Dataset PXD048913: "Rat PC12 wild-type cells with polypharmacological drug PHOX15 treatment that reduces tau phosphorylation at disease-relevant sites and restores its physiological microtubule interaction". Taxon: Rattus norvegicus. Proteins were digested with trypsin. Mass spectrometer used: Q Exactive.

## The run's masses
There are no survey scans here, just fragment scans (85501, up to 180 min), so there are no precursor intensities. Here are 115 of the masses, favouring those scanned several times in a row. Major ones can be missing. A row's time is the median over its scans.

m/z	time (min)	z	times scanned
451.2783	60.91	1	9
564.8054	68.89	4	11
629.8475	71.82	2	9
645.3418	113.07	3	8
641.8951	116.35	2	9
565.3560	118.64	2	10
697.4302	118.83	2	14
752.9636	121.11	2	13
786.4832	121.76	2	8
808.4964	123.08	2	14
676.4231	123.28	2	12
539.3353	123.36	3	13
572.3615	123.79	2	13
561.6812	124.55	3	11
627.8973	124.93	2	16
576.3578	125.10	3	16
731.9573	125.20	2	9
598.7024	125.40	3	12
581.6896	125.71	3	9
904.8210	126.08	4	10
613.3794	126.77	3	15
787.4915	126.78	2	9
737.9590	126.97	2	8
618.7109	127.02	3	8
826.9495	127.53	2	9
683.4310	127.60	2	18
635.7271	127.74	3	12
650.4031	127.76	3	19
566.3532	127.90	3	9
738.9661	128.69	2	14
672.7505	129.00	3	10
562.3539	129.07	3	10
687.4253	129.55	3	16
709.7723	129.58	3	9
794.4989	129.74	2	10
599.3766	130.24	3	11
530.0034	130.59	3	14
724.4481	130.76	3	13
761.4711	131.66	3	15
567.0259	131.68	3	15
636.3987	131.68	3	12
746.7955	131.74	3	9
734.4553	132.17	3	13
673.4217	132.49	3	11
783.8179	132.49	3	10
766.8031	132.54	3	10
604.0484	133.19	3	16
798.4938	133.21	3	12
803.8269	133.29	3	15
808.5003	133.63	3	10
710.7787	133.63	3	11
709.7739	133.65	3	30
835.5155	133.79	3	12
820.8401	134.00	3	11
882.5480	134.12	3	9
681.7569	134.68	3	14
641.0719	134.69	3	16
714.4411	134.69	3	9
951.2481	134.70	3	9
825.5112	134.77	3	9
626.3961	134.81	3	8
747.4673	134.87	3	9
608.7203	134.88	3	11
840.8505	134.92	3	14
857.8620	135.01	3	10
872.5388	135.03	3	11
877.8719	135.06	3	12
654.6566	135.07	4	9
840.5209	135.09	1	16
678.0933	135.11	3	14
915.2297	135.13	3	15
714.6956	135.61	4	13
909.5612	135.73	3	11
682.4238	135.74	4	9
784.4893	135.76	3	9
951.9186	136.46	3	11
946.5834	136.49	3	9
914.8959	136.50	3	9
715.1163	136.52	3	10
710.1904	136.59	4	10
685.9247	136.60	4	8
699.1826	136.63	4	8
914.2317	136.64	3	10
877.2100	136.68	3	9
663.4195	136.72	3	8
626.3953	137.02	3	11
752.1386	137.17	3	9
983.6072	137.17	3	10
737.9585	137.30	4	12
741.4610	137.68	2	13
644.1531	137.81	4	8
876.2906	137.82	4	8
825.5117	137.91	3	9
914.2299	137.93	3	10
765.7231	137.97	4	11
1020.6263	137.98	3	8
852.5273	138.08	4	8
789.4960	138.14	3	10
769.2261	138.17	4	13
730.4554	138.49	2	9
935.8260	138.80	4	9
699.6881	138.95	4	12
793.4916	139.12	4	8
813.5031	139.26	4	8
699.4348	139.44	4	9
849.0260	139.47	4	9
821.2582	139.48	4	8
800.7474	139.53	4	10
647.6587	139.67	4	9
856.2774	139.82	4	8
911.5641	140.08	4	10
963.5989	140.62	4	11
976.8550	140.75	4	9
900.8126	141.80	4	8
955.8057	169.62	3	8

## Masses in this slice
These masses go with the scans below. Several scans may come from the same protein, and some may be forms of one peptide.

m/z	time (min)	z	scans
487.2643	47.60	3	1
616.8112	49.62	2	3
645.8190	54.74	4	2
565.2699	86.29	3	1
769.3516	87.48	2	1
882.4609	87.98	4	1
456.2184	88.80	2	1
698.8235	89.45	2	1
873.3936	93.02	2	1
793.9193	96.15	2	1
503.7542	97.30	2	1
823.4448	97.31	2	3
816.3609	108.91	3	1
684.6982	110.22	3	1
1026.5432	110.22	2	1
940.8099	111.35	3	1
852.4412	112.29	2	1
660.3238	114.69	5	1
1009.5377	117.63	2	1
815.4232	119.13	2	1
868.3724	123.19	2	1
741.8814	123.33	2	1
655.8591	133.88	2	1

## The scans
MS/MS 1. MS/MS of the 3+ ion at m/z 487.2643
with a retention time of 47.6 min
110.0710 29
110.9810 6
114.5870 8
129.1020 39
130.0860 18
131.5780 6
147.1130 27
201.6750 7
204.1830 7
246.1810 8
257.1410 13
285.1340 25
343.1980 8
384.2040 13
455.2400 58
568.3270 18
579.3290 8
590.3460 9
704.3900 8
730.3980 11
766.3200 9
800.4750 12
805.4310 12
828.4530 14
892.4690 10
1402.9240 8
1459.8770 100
Top candidate: HFVALSTNTDKVK
Reliability: very likely
Could also be: nothing close
Peak annotations: b4 at 455.24; y1-H2O at 129.10; imm H at 110.07; y1 at 147.11; b2 at 285.13; b5 at 568.33; y1-NH3 at 130.09; b3 at 384.20; a2 at 257.14; y7 at 805.43; prec^2 at 730.40; y8 at 892.47; y5 at 590.35; y6 at 704.39; y2 at 246.18; y11-H2O^2 at 579.33; int DKV at 343.20

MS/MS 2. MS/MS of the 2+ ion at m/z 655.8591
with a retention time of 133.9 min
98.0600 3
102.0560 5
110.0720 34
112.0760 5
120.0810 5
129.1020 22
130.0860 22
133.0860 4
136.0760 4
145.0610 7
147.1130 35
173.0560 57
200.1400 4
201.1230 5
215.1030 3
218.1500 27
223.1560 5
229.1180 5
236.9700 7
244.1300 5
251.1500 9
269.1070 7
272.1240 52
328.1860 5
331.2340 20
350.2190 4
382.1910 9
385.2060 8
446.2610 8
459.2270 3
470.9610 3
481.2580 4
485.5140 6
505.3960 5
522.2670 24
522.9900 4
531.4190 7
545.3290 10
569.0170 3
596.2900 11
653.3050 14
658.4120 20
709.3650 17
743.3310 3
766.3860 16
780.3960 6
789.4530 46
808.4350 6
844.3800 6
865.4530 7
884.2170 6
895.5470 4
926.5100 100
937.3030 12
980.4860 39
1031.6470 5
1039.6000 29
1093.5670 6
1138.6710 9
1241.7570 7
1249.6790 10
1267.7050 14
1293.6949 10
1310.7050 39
Top candidate: [Carbamyl]-EVLHMLVDLAK
Reliability: very likely
Could also be: nothing close
Peak annotations: y8 at 926.51; b1 at 173.06; b2 at 272.12; y7 at 789.45; prec at 1310.71; b8 at 980.49; y1 at 147.11; imm H at 110.07; y9 at 1039.60; y2 at 218.15; b4 at 522.27; y1-H2O at 129.10; y1-NH3 at 130.09; y6 at 658.41; y3 at 331.23; b6 at 766.39; b5 at 653.31; y5 at 545.33; y10 at 1138.67; int LH at 251.15; int LHM at 382.19; b3 at 385.21; y4 at 446.26; b7 at 865.45; int HM at 269.11; a1 at 145.06; b9 at 1093.57; y2-NH3 at 201.12; a2 at 244.13; imm E at 102.06; int LVD at 328.19; int DL at 229.12; int LH-CO at 223.16; int VLHM at 481.26; y2-H2O at 200.14; int VLH at 350.22; int VD at 215.10; int MLVD at 459.23

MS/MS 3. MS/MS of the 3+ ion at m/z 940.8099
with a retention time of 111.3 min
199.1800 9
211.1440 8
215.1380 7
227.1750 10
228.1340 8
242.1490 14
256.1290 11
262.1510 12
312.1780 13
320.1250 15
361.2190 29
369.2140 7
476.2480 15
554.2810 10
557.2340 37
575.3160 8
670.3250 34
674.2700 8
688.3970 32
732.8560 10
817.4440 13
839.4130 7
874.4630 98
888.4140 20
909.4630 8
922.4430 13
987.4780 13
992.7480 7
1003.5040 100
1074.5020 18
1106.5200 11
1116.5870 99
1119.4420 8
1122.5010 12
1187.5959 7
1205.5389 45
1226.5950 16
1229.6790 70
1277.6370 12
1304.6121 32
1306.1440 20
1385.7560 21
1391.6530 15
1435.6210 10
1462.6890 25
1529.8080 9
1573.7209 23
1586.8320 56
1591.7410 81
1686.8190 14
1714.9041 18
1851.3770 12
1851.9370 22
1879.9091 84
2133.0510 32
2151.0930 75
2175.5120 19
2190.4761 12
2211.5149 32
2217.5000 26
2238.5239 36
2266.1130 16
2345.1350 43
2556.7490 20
Top candidate: LPGTWDPTTHQGGSGVLLEGELVDVSR
Reliability: near certain
Could also be: nothing close
Peak annotations: y9 at 1003.50; y10 at 1116.59; y8 at 874.46; b16 at 1591.74; y21 at 2151.09; y11 at 1229.68; y16 at 1586.83; b23 at 2345.14; int PGTWD at 557.23; b6 at 670.33; y6 at 688.40; b21 at 2133.05; y3 at 361.22; b16-H2O at 1573.72; y18 at 1851.94; y13 at 1385.76; y17 at 1714.90; y23^2 at 1226.60; y22 at 2266.11; y4 at 476.25; b17-H2O at 1686.82; y7 at 817.44; y2 at 262.15; b10 at 1106.52; int PGT at 256.13; int LL at 227.18; int LL-CO at 199.18; y15 at 1529.81; b2 at 211.14; b18^2 at 909.46; y5 at 575.32; b4 at 369.21

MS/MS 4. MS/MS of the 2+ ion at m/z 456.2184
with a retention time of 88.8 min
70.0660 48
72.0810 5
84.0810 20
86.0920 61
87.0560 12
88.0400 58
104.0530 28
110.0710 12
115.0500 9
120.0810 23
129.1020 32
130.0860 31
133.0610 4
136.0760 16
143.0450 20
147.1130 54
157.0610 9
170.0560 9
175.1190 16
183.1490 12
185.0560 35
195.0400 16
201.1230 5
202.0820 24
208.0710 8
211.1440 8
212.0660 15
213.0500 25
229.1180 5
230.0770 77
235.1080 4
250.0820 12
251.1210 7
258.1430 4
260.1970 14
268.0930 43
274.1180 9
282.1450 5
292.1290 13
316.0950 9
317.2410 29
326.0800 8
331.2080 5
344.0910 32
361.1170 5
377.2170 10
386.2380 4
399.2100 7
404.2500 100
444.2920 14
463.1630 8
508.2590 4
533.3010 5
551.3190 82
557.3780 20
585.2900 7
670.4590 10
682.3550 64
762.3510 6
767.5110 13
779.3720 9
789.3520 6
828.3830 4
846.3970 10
Top candidate: DNMFSGLK
Reliability: near certain
Could also be: nothing close
Peak annotations: y4 at 404.25; y5 at 551.32; b2 at 230.08; y6 at 682.36; a1 at 88.04; y1 at 147.11; b3-NH3 at 344.09; y1-H2O at 129.10; y1-NH3 at 130.09; imm M at 104.05; b2-NH3 at 213.05; a2 at 202.08; imm F at 120.08; imm K-NH3 at 84.08; b2-H2O at 212.07; y2 at 260.20; int FSG at 292.13; imm N at 87.06; int FSG-H2O at 274.12; y7-NH3 at 779.37; b3 at 361.12; int SGL at 258.14; int FS at 235.11; y4-H2O at 386.24

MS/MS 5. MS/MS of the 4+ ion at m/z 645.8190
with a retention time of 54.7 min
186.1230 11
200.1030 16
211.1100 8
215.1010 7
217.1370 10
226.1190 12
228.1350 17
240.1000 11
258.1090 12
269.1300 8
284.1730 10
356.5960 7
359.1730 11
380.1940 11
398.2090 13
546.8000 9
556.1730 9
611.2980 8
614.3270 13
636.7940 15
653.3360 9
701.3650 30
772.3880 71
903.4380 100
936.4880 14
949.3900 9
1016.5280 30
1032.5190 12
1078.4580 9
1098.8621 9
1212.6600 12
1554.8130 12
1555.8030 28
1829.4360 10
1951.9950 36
Top candidate: ATAQQEPDGKPASSPVIMASQTTHK
Reliability: very likely
Could also be: nothing close
Peak annotations: y8 at 903.44; y7 at 772.39; y19 at 1952.00; y6 at 701.37; y9 at 1016.53; int AQ at 200.10; y5 at 614.33; b3-H2O at 226.12; y15 at 1554.81; y20-NH3^2 at 1032.52; int QE at 258.11; y11 at 1212.66; int QE-H2O at 240.10; int GK at 186.12; y2 at 284.17

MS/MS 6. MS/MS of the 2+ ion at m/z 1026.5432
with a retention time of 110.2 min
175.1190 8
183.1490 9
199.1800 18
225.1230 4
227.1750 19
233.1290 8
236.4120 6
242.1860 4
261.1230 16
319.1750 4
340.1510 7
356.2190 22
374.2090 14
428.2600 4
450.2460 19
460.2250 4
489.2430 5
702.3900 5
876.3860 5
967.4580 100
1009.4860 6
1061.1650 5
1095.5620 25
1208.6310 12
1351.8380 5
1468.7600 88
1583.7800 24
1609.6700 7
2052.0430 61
Top candidate: LLEIDPYLKPYAADFQR
Reliability: near certain
Could also be: nothing close
Peak annotations: y8 at 967.46; y12 at 1468.76; y9 at 1095.56; y13 at 1583.78; b3 at 356.22; y3 at 450.25; b2 at 227.18; a2 at 199.18; int PY at 261.12; int PYL at 374.21; y10 at 1208.63; int PY-CO at 233.13; y1 at 175.12; int LK at 242.19

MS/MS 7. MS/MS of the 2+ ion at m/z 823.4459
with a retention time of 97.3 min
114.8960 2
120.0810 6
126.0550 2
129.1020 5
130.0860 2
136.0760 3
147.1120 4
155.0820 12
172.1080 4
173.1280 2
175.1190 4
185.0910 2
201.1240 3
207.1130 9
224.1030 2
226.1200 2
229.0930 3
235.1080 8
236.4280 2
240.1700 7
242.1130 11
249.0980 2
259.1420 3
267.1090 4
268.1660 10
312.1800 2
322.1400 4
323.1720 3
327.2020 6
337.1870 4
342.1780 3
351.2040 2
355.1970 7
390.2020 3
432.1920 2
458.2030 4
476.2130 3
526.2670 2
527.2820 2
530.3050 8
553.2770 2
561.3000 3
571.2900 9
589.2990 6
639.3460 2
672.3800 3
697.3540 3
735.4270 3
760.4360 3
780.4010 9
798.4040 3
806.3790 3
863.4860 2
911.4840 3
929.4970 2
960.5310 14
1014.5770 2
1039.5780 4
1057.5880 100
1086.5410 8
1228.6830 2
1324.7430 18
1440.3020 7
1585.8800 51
Top candidate: SFSPGLPPQSSSLTLK
Reliability: near certain
Could also be: nothing close
Peak annotations: y10 at 1057.59; y13 at 1324.74; y9 at 960.53; int PG at 155.08; int SPG at 242.11; int PGL at 268.17; a2 at 207.11; b6-H2O at 571.29; b2 at 235.11; int SPGL at 355.20; imm F at 120.08; b6 at 589.30; y1-H2O at 129.10; b3 at 322.14; b5-H2O at 458.20; y1 at 147.11; y10-H2O at 1039.58; int SL at 201.12; y7 at 735.43; a6 at 561.30; int PPQ at 323.17; b5 at 476.21; int SL-CO at 173.13; int SPG-H2O at 224.10; int SP at 185.09; y1-NH3 at 130.09; y8 at 863.49; int PQ at 226.12

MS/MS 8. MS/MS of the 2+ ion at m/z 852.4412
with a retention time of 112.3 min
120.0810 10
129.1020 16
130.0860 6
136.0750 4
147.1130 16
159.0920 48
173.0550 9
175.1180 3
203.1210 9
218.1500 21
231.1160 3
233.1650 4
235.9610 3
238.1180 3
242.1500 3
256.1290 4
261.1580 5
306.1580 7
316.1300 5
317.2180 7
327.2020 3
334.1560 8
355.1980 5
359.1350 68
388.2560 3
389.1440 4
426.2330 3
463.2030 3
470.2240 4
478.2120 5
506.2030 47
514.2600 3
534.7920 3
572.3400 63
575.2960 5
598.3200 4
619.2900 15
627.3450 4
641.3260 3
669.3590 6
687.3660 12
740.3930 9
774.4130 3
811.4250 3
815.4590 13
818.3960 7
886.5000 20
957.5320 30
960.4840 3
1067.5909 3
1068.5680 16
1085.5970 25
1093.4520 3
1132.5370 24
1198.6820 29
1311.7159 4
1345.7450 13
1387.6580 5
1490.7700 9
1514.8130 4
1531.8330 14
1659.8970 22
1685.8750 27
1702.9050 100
Top candidate: [Carbamyl]-EWFLQAAKDPSAVAK
Reliability: very likely
Could also be: nothing close
Peak annotations: b2 at 359.14; y6 at 572.34; imm W at 159.09; b3 at 506.20; y10 at 957.53; y12 at 1198.68; y11 at 1085.60; b9 at 1132.54; y2 at 218.15; y9 at 886.50; y1 at 147.11; y1-H2O at 129.10; y11-NH3 at 1068.57; b4 at 619.29; y14 at 1531.83; y13 at 1345.75; y8 at 815.46; y7 at 687.37; imm F at 120.08; b1 at 173.06; int WF at 334.16; int WF-CO at 306.16; y3 at 317.22; y1-NH3 at 130.09; y7-H2O at 669.36; b12 at 1387.66; int FL at 261.16; int PSAV at 355.20; int WFLQ at 575.30; a3 at 478.21; y14-NH3 at 1514.81; int PSA at 256.13; int FL-CO at 233.17; y4 at 388.26; int PSA-H2O at 238.12; int PSAVA at 426.23; y11-NH3^2 at 534.79; int LQ at 242.15; y11-H2O at 1067.59

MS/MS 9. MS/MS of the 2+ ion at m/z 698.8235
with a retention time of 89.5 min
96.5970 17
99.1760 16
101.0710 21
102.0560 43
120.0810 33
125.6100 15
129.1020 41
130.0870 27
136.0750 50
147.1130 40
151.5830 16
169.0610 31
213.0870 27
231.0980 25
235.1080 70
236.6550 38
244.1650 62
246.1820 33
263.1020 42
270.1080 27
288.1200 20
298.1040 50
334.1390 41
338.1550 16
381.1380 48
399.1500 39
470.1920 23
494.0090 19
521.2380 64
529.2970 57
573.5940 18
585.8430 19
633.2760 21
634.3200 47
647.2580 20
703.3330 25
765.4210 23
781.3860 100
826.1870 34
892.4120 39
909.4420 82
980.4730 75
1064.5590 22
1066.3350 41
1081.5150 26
Top candidate: EGETAQFLC[Carbamidomethyl]DVK
Reliability: near certain
Could also be: nothing close
Peak annotations: y6 at 781.39; y7 at 909.44; y8 at 980.47; y4 at 521.24; b3-H2O at 298.10; y5 at 634.32; a1 at 102.06; y1-H2O at 129.10; y1 at 147.11; b4-H2O at 399.15; y7-NH3 at 892.41; y2 at 246.18; imm F at 120.08; b2-H2O at 169.06; int ET-H2O at 213.09; y1-NH3 at 130.09; y9 at 1081.52; int ET at 231.10; b5-H2O at 470.19; imm Q at 101.07; a3 at 288.12

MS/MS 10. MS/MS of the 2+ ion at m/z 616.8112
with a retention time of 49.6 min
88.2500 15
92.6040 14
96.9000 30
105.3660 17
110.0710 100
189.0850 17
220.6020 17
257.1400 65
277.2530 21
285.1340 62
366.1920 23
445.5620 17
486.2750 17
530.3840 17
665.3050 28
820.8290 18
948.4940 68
Top candidate: HFVALSTNTDK
Reliability: toss-up
Could also be: nothing close
Peak annotations: imm H at 110.07; y9 at 948.49; a2 at 257.14; b2 at 285.13; y6 at 665.31; b3-H2O at 366.19; int ST at 189.09

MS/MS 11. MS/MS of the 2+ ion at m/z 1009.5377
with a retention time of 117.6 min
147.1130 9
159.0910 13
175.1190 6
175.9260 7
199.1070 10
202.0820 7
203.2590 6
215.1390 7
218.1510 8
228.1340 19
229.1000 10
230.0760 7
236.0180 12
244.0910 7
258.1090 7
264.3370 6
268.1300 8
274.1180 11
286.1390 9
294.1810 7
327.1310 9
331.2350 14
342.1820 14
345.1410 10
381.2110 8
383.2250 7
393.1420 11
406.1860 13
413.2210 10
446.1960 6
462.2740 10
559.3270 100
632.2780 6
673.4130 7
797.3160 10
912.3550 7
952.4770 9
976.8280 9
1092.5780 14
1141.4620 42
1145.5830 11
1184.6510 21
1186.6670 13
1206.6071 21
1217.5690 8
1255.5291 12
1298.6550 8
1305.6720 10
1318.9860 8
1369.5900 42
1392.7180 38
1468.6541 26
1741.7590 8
Top candidate: LNSPTLSVNSEGFIPMLAK
Reliability: near certain
Could also be: nothing close
Peak annotations: y5 at 559.33; y13 at 1392.72; y11 at 1206.61; b2 at 228.13; y10 at 1092.58; int IPM at 342.18; y3 at 331.24; y4 at 462.27; y12 at 1305.67; int PMLA at 413.22; int SPT at 286.14; y1 at 147.11; int SPT-H2O at 268.13; y2 at 218.15

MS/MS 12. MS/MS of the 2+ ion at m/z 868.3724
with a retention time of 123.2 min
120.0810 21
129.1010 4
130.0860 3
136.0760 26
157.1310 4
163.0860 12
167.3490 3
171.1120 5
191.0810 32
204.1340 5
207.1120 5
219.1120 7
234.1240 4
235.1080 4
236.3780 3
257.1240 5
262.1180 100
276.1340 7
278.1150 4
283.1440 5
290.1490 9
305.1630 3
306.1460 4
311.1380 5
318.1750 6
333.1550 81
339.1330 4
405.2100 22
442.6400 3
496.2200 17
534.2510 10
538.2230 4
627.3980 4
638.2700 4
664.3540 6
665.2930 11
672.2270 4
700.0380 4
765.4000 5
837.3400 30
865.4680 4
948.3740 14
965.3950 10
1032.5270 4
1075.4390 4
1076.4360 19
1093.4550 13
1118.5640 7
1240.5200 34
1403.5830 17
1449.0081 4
Top candidate: [Carbamyl]-FAAYFQQGDMESNGK
Reliability: very likely
Could also be: nothing close
Peak annotations: b2 at 262.12; b3 at 333.16; y11 at 1240.52; b1 at 191.08; y8 at 837.34; imm Y at 136.08; y4 at 405.21; imm F at 120.08; y10-NH3 at 1076.44; y12 at 1403.58; b4 at 496.22; y9-NH3 at 948.37; y10 at 1093.46; a1 at 163.09; y6 at 665.29; y9 at 965.40; y5 at 534.25; int FQ at 276.13; y3 at 318.18; int YF-CO at 283.14; int AY-CO at 207.11; int YF at 311.14; int QQ at 257.12; y2 at 204.13; y1-H2O at 129.10; y10-H2O^2 at 538.22; a2 at 234.12; int AAY at 306.15; int AY at 235.11; y10-H2O at 1075.44; y1-NH3 at 130.09; a3 at 305.16

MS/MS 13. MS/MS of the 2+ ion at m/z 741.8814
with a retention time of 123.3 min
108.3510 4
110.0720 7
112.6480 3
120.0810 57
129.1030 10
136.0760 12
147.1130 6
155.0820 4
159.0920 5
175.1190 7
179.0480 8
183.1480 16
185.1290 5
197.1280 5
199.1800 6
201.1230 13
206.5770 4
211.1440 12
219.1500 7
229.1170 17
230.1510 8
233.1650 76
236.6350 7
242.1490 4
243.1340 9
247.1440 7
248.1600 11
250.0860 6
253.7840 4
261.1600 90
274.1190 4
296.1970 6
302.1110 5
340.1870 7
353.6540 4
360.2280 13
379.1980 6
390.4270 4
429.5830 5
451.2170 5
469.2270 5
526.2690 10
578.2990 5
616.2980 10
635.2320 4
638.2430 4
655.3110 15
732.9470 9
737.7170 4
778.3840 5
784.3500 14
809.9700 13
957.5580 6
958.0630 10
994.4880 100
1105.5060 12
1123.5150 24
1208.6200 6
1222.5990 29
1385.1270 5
Top candidate: LFVEPLEEFMTK
Reliability: near certain
Could also be: nothing close
Peak annotations: y8 at 994.49; b2 at 261.16; a2 at 233.17; imm F at 120.08; y10 at 1222.60; int VE at 229.12; int PL-CO at 183.15; y5 at 655.31; y6 at 784.35; b3 at 360.23; int VE-CO at 201.12; int PL at 211.14; y2 at 248.16; int PLEEF at 616.30; y4 at 526.27; y1-H2O at 129.10; int LE at 243.13; y2-H2O at 230.15; int EPL at 340.19; int FV-CO at 219.15; int FV at 247.14; y1 at 147.11; y3 at 379.20; int EPLE at 469.23

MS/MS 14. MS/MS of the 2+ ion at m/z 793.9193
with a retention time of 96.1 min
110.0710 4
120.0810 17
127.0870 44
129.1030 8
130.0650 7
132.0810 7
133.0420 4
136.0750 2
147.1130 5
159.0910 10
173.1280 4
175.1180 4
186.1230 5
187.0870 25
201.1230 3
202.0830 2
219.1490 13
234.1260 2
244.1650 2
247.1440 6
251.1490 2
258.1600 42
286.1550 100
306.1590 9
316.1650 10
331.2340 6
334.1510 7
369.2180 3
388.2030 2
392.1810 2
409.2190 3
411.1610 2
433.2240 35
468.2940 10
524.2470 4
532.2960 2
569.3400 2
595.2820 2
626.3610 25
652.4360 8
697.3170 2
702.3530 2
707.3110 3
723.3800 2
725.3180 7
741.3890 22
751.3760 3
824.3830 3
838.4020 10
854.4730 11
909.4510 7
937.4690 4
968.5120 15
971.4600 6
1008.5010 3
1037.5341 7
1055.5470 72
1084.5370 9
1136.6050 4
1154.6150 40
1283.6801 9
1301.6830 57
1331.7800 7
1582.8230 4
Top candidate: VWFVSNIDGTHIAK
Reliability: near certain
Could also be: nothing close
Peak annotations: b2 at 286.16; y10 at 1055.55; y12 at 1301.68; a2 at 258.16; y11 at 1154.62; b3 at 433.22; y6 at 626.36; y7 at 741.39; imm F at 120.08; y9 at 968.51; int FV-CO at 219.15; y8 at 854.47; imm W at 159.09; y4 at 468.29; y12-H2O at 1283.68; y1-H2O at 129.10; y10-H2O at 1037.53; int FV at 247.14; y3 at 331.23; y1 at 147.11; y11-H2O at 1136.61; imm H at 110.07; y2-NH3 at 201.12; int GTHI at 409.22; b4 at 532.30; int HI at 251.15; y7-H2O at 723.38; int DGTH at 411.16; int SN at 202.08; y5 at 569.34

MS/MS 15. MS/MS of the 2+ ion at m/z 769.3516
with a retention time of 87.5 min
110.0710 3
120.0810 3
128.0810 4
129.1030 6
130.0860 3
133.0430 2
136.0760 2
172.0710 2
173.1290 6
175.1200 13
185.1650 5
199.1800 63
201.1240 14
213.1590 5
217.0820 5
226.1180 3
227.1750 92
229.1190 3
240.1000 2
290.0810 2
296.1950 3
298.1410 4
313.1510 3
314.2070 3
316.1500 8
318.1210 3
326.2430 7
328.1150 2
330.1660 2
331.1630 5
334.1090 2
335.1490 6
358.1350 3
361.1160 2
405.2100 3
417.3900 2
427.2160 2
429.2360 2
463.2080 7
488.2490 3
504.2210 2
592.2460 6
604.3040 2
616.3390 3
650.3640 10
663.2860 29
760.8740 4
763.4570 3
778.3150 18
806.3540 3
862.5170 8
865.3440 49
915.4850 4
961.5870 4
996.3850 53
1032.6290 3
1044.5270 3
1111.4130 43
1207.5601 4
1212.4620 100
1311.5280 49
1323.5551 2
Top candidate: LLVTDMSDAEQC[Carbamidomethyl]R
Reliability: near certain
Could also be: nothing close
Peak annotations: y10 at 1212.46; b2 at 227.18; a2 at 199.18; y8 at 996.39; y11 at 1311.53; y7 at 865.34; y9 at 1111.41; y5 at 663.29; y6 at 778.32; int VT at 201.12; y1 at 175.12; int VTD at 316.15; y3 at 463.21; b3 at 326.24; y2 at 335.15; int VT-CO at 173.13; y4 at 592.25; int LV-CO at 185.17; int TD at 217.08; int LV at 213.16; int VTD-H2O at 298.14; y2-NH3 at 318.12; int LVT-H2O at 296.20; int LVT at 314.21; imm C(cam) at 133.04; int DMS at 334.11; int LVTD at 429.24

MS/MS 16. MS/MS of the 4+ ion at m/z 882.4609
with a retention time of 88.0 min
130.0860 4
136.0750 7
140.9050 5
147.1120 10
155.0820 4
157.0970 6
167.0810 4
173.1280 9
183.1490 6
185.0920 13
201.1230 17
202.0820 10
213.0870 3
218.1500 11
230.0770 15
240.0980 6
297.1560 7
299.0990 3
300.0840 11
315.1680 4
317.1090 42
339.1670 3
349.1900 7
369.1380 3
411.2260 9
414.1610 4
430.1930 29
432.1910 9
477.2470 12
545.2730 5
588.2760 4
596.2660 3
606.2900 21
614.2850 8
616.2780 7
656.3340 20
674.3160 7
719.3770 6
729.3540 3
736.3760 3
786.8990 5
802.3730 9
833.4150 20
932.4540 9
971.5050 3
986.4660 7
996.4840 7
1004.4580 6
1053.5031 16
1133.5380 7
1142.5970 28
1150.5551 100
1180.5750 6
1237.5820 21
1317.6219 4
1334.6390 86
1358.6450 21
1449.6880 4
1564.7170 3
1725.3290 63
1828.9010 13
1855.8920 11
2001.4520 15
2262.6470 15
Top candidate: no confident match
A peptide near this m/z would explain some peaks: ISNDPSPGYNIEQMAK, 2+, precursor 882.42. Ions: y1 at 147.11; b2 at 201.12; y2 at 218.15; b3 at 315.17; y3 at 349.19; b4 at 430.19; y4 at 477.25; y5 at 606.29; y6 at 719.38; y7 at 833.42; y8 at 996.48; y9 at 1053.50; y10 at 1150.56; y11 at 1237.58; y12 at 1334.64

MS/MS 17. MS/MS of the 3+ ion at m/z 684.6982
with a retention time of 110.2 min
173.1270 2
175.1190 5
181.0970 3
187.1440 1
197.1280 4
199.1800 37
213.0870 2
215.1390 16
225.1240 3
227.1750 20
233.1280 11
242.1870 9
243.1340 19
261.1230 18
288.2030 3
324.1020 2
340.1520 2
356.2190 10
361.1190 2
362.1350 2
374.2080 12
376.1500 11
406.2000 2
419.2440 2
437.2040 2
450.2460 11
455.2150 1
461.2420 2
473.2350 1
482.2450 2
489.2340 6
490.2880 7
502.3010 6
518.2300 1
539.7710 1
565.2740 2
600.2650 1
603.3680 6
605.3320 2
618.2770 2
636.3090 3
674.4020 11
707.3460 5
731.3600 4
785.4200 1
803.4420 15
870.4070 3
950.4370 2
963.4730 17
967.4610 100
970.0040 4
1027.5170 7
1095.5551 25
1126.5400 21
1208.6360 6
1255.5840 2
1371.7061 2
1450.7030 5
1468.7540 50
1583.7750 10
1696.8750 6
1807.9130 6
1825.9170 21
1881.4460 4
Same neutral mass as scan 6, in a different charge state and at about the same time. Recurring here: that scan's b3, y1, y3, y8, y9, y10, y12 and y13.
Top candidate: LLEIDPYLKPYAADFQR
Reliability: near certain
Could also be: nothing close
Peak annotations: y8 at 967.46; y12 at 1468.75; a2 at 199.18; y9 at 1095.56; y15 at 1825.92; b2 at 227.18; int LE at 243.13; int PY at 261.12; int LE-CO at 215.14; int PYL at 374.21; int PY-CO at 233.13; y3 at 450.25; int DPY at 376.15; b3 at 356.22; y13 at 1583.78; int LK at 242.19; y14 at 1696.88; y10 at 1208.64; y15-H2O at 1807.91; int IDPY at 489.23; int PYLK at 502.30; y1 at 175.12; y6 at 707.35; y16^2 at 970.00; y7 at 870.41; int LE-H2O at 225.12; y5 at 636.31; y4 at 565.27; y11 at 1371.71; int DP at 213.09; y8-NH3 at 950.44; int EIDP at 455.22; y9-NH3^2 at 539.77

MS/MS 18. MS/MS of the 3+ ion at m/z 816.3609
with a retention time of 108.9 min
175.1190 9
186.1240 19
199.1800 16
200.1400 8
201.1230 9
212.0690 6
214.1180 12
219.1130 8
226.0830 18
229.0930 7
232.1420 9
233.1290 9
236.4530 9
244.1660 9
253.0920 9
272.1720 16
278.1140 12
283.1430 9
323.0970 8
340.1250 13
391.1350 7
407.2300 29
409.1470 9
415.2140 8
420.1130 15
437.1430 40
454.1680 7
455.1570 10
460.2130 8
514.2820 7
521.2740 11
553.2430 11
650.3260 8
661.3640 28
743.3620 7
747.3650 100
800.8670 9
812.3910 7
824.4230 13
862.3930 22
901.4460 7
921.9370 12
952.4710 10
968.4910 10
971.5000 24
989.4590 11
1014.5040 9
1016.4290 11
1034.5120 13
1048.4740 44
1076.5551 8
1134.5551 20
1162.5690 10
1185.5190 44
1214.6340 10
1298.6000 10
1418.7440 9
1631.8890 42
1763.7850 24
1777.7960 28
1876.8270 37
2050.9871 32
Top candidate: ENNNVNYDWIHWDPENPYK
Reliability: near certain
Could also be: nothing close
Peak annotations: y6 at 747.37; y8 at 1048.47; y9 at 1185.52; y14 at 1876.83; y3 at 407.23; y7 at 862.39; b2-H2O at 226.08; b3-H2O at 340.13; y4 at 521.27; b5-H2O at 553.24; y10 at 1298.60; b4-NH3 at 455.16; y5 at 650.33; b4-H2O at 454.17

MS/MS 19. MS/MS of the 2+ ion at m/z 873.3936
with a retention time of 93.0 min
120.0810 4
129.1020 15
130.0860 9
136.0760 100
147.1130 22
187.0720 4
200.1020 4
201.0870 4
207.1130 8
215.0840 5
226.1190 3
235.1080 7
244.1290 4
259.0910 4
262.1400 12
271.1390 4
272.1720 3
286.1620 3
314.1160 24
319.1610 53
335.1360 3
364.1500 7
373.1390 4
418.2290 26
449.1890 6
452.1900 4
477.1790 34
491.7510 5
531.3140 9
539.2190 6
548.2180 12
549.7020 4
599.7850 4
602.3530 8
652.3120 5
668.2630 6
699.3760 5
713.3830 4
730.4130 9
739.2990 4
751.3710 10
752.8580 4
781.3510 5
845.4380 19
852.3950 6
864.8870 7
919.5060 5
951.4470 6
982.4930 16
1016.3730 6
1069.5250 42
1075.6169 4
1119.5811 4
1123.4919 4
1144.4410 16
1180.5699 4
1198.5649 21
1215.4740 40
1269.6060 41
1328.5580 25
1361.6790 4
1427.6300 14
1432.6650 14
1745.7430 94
Top candidate: C[Pyro-carbamidomethyl]VAYAESHDQALVGDK
Reliability: likely
Could also be: nothing close
Peak annotations: imm Y at 136.08; y3 at 319.16; y10 at 1069.53; y12 at 1269.61; b11 at 1215.47; b4 at 477.18; y4 at 418.23; b12 at 1328.56; b3 at 314.12; y1 at 147.11; y11 at 1198.56; y8 at 845.44; b10 at 1144.44; y9 at 982.49; y1-H2O at 129.10; y13 at 1432.67; b13 at 1427.63; b5 at 548.22; y2 at 262.14; y7 at 730.41; y1-NH3 at 130.09; y5 at 531.31; int AY-CO at 207.11; y6 at 602.35; int YAE at 364.15; int AY at 235.11; prec-NH3^2 at 864.89; b9 at 1016.37; a2 at 215.08; y9^2 at 491.75; int HDQA at 452.19; y11-H2O at 1180.57; int AE at 201.09; y11^2 at 599.79; y7-NH3 at 713.38; int QA at 200.10; y2-H2O at 244.13

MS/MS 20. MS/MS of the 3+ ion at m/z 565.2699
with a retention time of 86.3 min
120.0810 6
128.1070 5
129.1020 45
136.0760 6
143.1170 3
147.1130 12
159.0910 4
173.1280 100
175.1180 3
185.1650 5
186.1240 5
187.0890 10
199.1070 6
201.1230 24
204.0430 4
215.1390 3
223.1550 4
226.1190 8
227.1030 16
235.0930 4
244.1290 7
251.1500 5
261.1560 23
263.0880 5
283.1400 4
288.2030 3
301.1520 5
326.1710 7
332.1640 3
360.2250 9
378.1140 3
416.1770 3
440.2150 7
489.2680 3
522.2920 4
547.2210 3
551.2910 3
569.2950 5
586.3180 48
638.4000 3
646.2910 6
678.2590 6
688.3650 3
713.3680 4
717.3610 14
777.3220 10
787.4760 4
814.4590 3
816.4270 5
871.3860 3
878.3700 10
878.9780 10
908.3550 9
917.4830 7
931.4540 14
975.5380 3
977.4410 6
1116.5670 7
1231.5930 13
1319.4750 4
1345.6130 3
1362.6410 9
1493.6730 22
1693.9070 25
Top candidate: SIMMDGKDVMPEVNK
Reliability: near certain
Could also be: nothing close
Peak annotations: a2 at 173.13; y5 at 586.32; y1-H2O at 129.10; b2 at 201.12; y2 at 261.16; y13 at 1493.67; int PE at 227.10; y6 at 717.36; y8 at 931.45; y11 at 1231.59; y1 at 147.11; b8 at 878.37; y3 at 360.23; y12 at 1362.64; y2-NH3 at 244.13; int PEV at 326.17; int PEVN at 440.22; y10 at 1116.57; int PE-CO at 199.11; b9 at 977.44; y7 at 816.43; int GK at 186.12; int MM at 263.09; int DGK at 301.15; y5-NH3 at 569.30; int MM-CO at 235.09; int MMD at 378.11; int DGKD at 416.18; y4 at 489.27; y12-NH3 at 1345.61; b3 at 332.16

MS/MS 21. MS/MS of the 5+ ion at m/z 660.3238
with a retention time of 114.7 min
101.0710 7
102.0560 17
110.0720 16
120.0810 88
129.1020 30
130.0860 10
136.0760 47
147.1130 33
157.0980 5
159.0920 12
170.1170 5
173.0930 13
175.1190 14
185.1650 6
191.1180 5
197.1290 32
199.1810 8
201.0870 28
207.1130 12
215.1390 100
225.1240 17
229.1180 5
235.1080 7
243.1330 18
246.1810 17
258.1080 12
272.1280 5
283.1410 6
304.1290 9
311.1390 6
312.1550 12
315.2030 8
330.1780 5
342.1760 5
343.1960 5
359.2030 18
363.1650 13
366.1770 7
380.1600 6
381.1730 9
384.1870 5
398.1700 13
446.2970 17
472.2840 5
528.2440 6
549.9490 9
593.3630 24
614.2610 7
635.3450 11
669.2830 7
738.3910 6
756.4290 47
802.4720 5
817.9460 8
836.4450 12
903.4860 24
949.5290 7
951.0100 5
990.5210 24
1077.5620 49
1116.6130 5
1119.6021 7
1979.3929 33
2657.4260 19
Top candidate: LDHSTDYFAEAFEHNGRPYSLLVYIPSR
Reliability: very likely
Could also be: nothing close
Peak annotations: imm F at 120.08; imm Y at 136.08; y3 at 359.20; imm E at 102.06; imm H at 110.07; y1 at 175.12; y5 at 635.35; y14^2 at 817.95; b6 at 669.28; b3 at 366.18; y16^2 at 951.01; y3-NH3 at 342.18; y4 at 472.28; b2 at 229.12
Likely also present: ELSSFYFSIVK, 2+, precursor 660.35. Ions: y1 at 147.11; b2 at 243.13; y2 at 246.18; y4 at 446.30; y5 at 593.36; y6 at 756.43; y9 at 1077.56

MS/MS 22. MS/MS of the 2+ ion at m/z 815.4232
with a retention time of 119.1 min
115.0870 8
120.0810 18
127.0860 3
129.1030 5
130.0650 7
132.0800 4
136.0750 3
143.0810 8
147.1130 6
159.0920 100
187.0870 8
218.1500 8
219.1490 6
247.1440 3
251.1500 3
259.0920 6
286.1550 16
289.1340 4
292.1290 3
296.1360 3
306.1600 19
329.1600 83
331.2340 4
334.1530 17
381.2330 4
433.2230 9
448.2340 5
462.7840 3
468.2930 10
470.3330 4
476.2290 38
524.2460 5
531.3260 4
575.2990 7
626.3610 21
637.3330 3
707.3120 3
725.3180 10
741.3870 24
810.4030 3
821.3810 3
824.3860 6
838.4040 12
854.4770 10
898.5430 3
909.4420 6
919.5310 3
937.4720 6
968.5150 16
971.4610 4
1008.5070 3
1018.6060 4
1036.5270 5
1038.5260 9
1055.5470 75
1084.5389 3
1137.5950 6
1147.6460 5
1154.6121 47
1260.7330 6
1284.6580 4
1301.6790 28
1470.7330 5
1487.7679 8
Against scan 14, this peptide measures about 43.01 Da heavier. Recurring here: scan 14's y4, y6, y7, y8, y9, y10, y11 and y12. Shifted by that mass: scan 14's b2 to 329.16, b3 to 476.23, b4 to 575.30.
Top candidate: [Carbamyl]-VWFVSNIDGTHIAK
Reliability: very likely
Could also be: nothing close
Peak annotations: imm W at 159.09; b2 at 329.16; y10 at 1055.55; y11 at 1154.61; b3 at 476.23; y12 at 1301.68; y7 at 741.39; y6 at 626.36; int WF-CO at 306.16; imm F at 120.08; int WF at 334.15; y9 at 968.52; y4 at 468.29; y8 at 854.48; y10-NH3 at 1038.53; int WFV at 433.22; a1 at 115.09; y13 at 1487.77; y2 at 218.15; b1 at 143.08; b4 at 575.30; int FV-CO at 219.15; y1 at 147.11; y11-NH3 at 1137.60; y13-NH3 at 1470.73; y1-H2O at 129.10; a3 at 448.23; y12-NH3 at 1284.66; y3 at 331.23; int HI at 251.15; int GTH at 296.14; int FV at 247.14

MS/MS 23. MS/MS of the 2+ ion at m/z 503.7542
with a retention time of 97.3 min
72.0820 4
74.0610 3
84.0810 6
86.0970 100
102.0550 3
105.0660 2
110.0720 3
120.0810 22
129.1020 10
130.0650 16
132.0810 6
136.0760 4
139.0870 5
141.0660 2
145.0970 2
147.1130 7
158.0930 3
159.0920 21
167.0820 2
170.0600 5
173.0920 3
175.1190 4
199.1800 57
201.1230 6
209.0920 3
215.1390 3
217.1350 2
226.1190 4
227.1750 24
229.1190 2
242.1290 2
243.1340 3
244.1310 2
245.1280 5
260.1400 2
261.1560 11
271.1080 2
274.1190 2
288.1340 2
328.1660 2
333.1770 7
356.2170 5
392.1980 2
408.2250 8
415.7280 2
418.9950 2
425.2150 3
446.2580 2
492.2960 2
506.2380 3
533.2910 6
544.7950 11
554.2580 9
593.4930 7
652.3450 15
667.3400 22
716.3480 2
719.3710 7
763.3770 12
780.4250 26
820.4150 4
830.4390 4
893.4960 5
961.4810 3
Top candidate: WTWSIADK
Reliability: near certain
Could also be: nothing close
Peak annotations: imm L/I at 86.10; imm W at 159.09; y1-H2O at 129.10; y3 at 333.18; y1 at 147.11; y6 at 719.37; imm K-NH3 at 84.08; y5 at 533.29; y7 at 820.42; imm T at 74.06; a2 at 260.14; b2 at 288.13; y4 at 446.26; y2-H2O at 244.13
Likely also present: LLILEYSR, 2+, precursor 503.80. Ions: y1 at 175.12; b2 at 227.18; y3 at 425.22; y4 at 554.26; y5 at 667.34; y6 at 780.43

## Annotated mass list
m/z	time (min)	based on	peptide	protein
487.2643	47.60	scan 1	HFVALSTNTDKVK	Gpi
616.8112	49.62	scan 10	HFVALSTNTDK (uncertain)	Gpi, if the peptide is right
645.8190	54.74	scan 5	ATAQQEPDGKPASSPVIMASQTTHK	Copb2
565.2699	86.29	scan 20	SIMMDGKDVMPEVNK	Gpi
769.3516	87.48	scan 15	LLVTDMSDAEQC[Carbamidomethyl]R	Hat1
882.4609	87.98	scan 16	unknown	-
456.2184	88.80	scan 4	DNMFSGLK	Gpi
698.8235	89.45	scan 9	EGETAQFLC[Carbamidomethyl]DVK	Aip
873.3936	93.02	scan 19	C[Pyro-carbamidomethyl]VAYAESHDQALVGDK (uncertain)	Gbe1, if the peptide is right
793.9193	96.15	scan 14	VWFVSNIDGTHIAK	Gpi
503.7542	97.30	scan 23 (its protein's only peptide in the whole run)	WTWSIADK	Elovl4 (rests on one peptide)
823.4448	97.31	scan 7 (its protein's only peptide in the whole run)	SFSPGLPPQSSSLTLK	Fitm2 (rests on one peptide)
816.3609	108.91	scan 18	ENNNVNYDWIHWDPENPYK	Gbe1
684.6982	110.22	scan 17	LLEIDPYLKPYAADFQR	Gbe1
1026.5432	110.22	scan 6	LLEIDPYLKPYAADFQR	Gbe1
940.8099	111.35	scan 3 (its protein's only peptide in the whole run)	LPGTWDPTTHQGGSGVLLEGELVDVSR	Arpin (rests on one peptide)
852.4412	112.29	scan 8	[Carbamyl]-EWFLQAAKDPSAVAK	Gpi
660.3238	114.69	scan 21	LDHSTDYFAEAFEHNGRPYSLLVYIPSR	Gbe1
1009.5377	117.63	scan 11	LNSPTLSVNSEGFIPMLAK	Cog3
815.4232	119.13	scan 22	[Carbamyl]-VWFVSNIDGTHIAK	Gpi
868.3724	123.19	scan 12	[Carbamyl]-FAAYFQQGDMESNGK	Gpi
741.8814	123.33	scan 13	LFVEPLEEFMTK	Cog3
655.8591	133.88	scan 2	[Carbamyl]-EVLHMLVDLAK	Gpi

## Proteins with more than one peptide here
- Scans 1, 2, 4, 8, 12, 14, 20 and 22: 7 peptides of Glucose-6-phosphate isomerase (Gpi, Q6P6V0). These scans cover residues 63-73, 82-89, 110-124, 181-194, 227-254 and 348-362 of its 558 residues. Scan 10 may belong here too.
- Scans 6, 17, 18 and 21: 3 peptides of 1,4-alpha-glucan branching enzyme (Gbe1, A0A0G2JTB2). These scans cover residues 31-47, 167-185 and 688-715 of its 727 residues. Scan 19 may belong here too.
- Scans 11 and 13: 2 peptides of Conserved oligomeric Golgi complex subunit 3 (Cog3, A0ABK0LEZ8). These scans cover residues 276-294 and 773-784 of its 887 residues.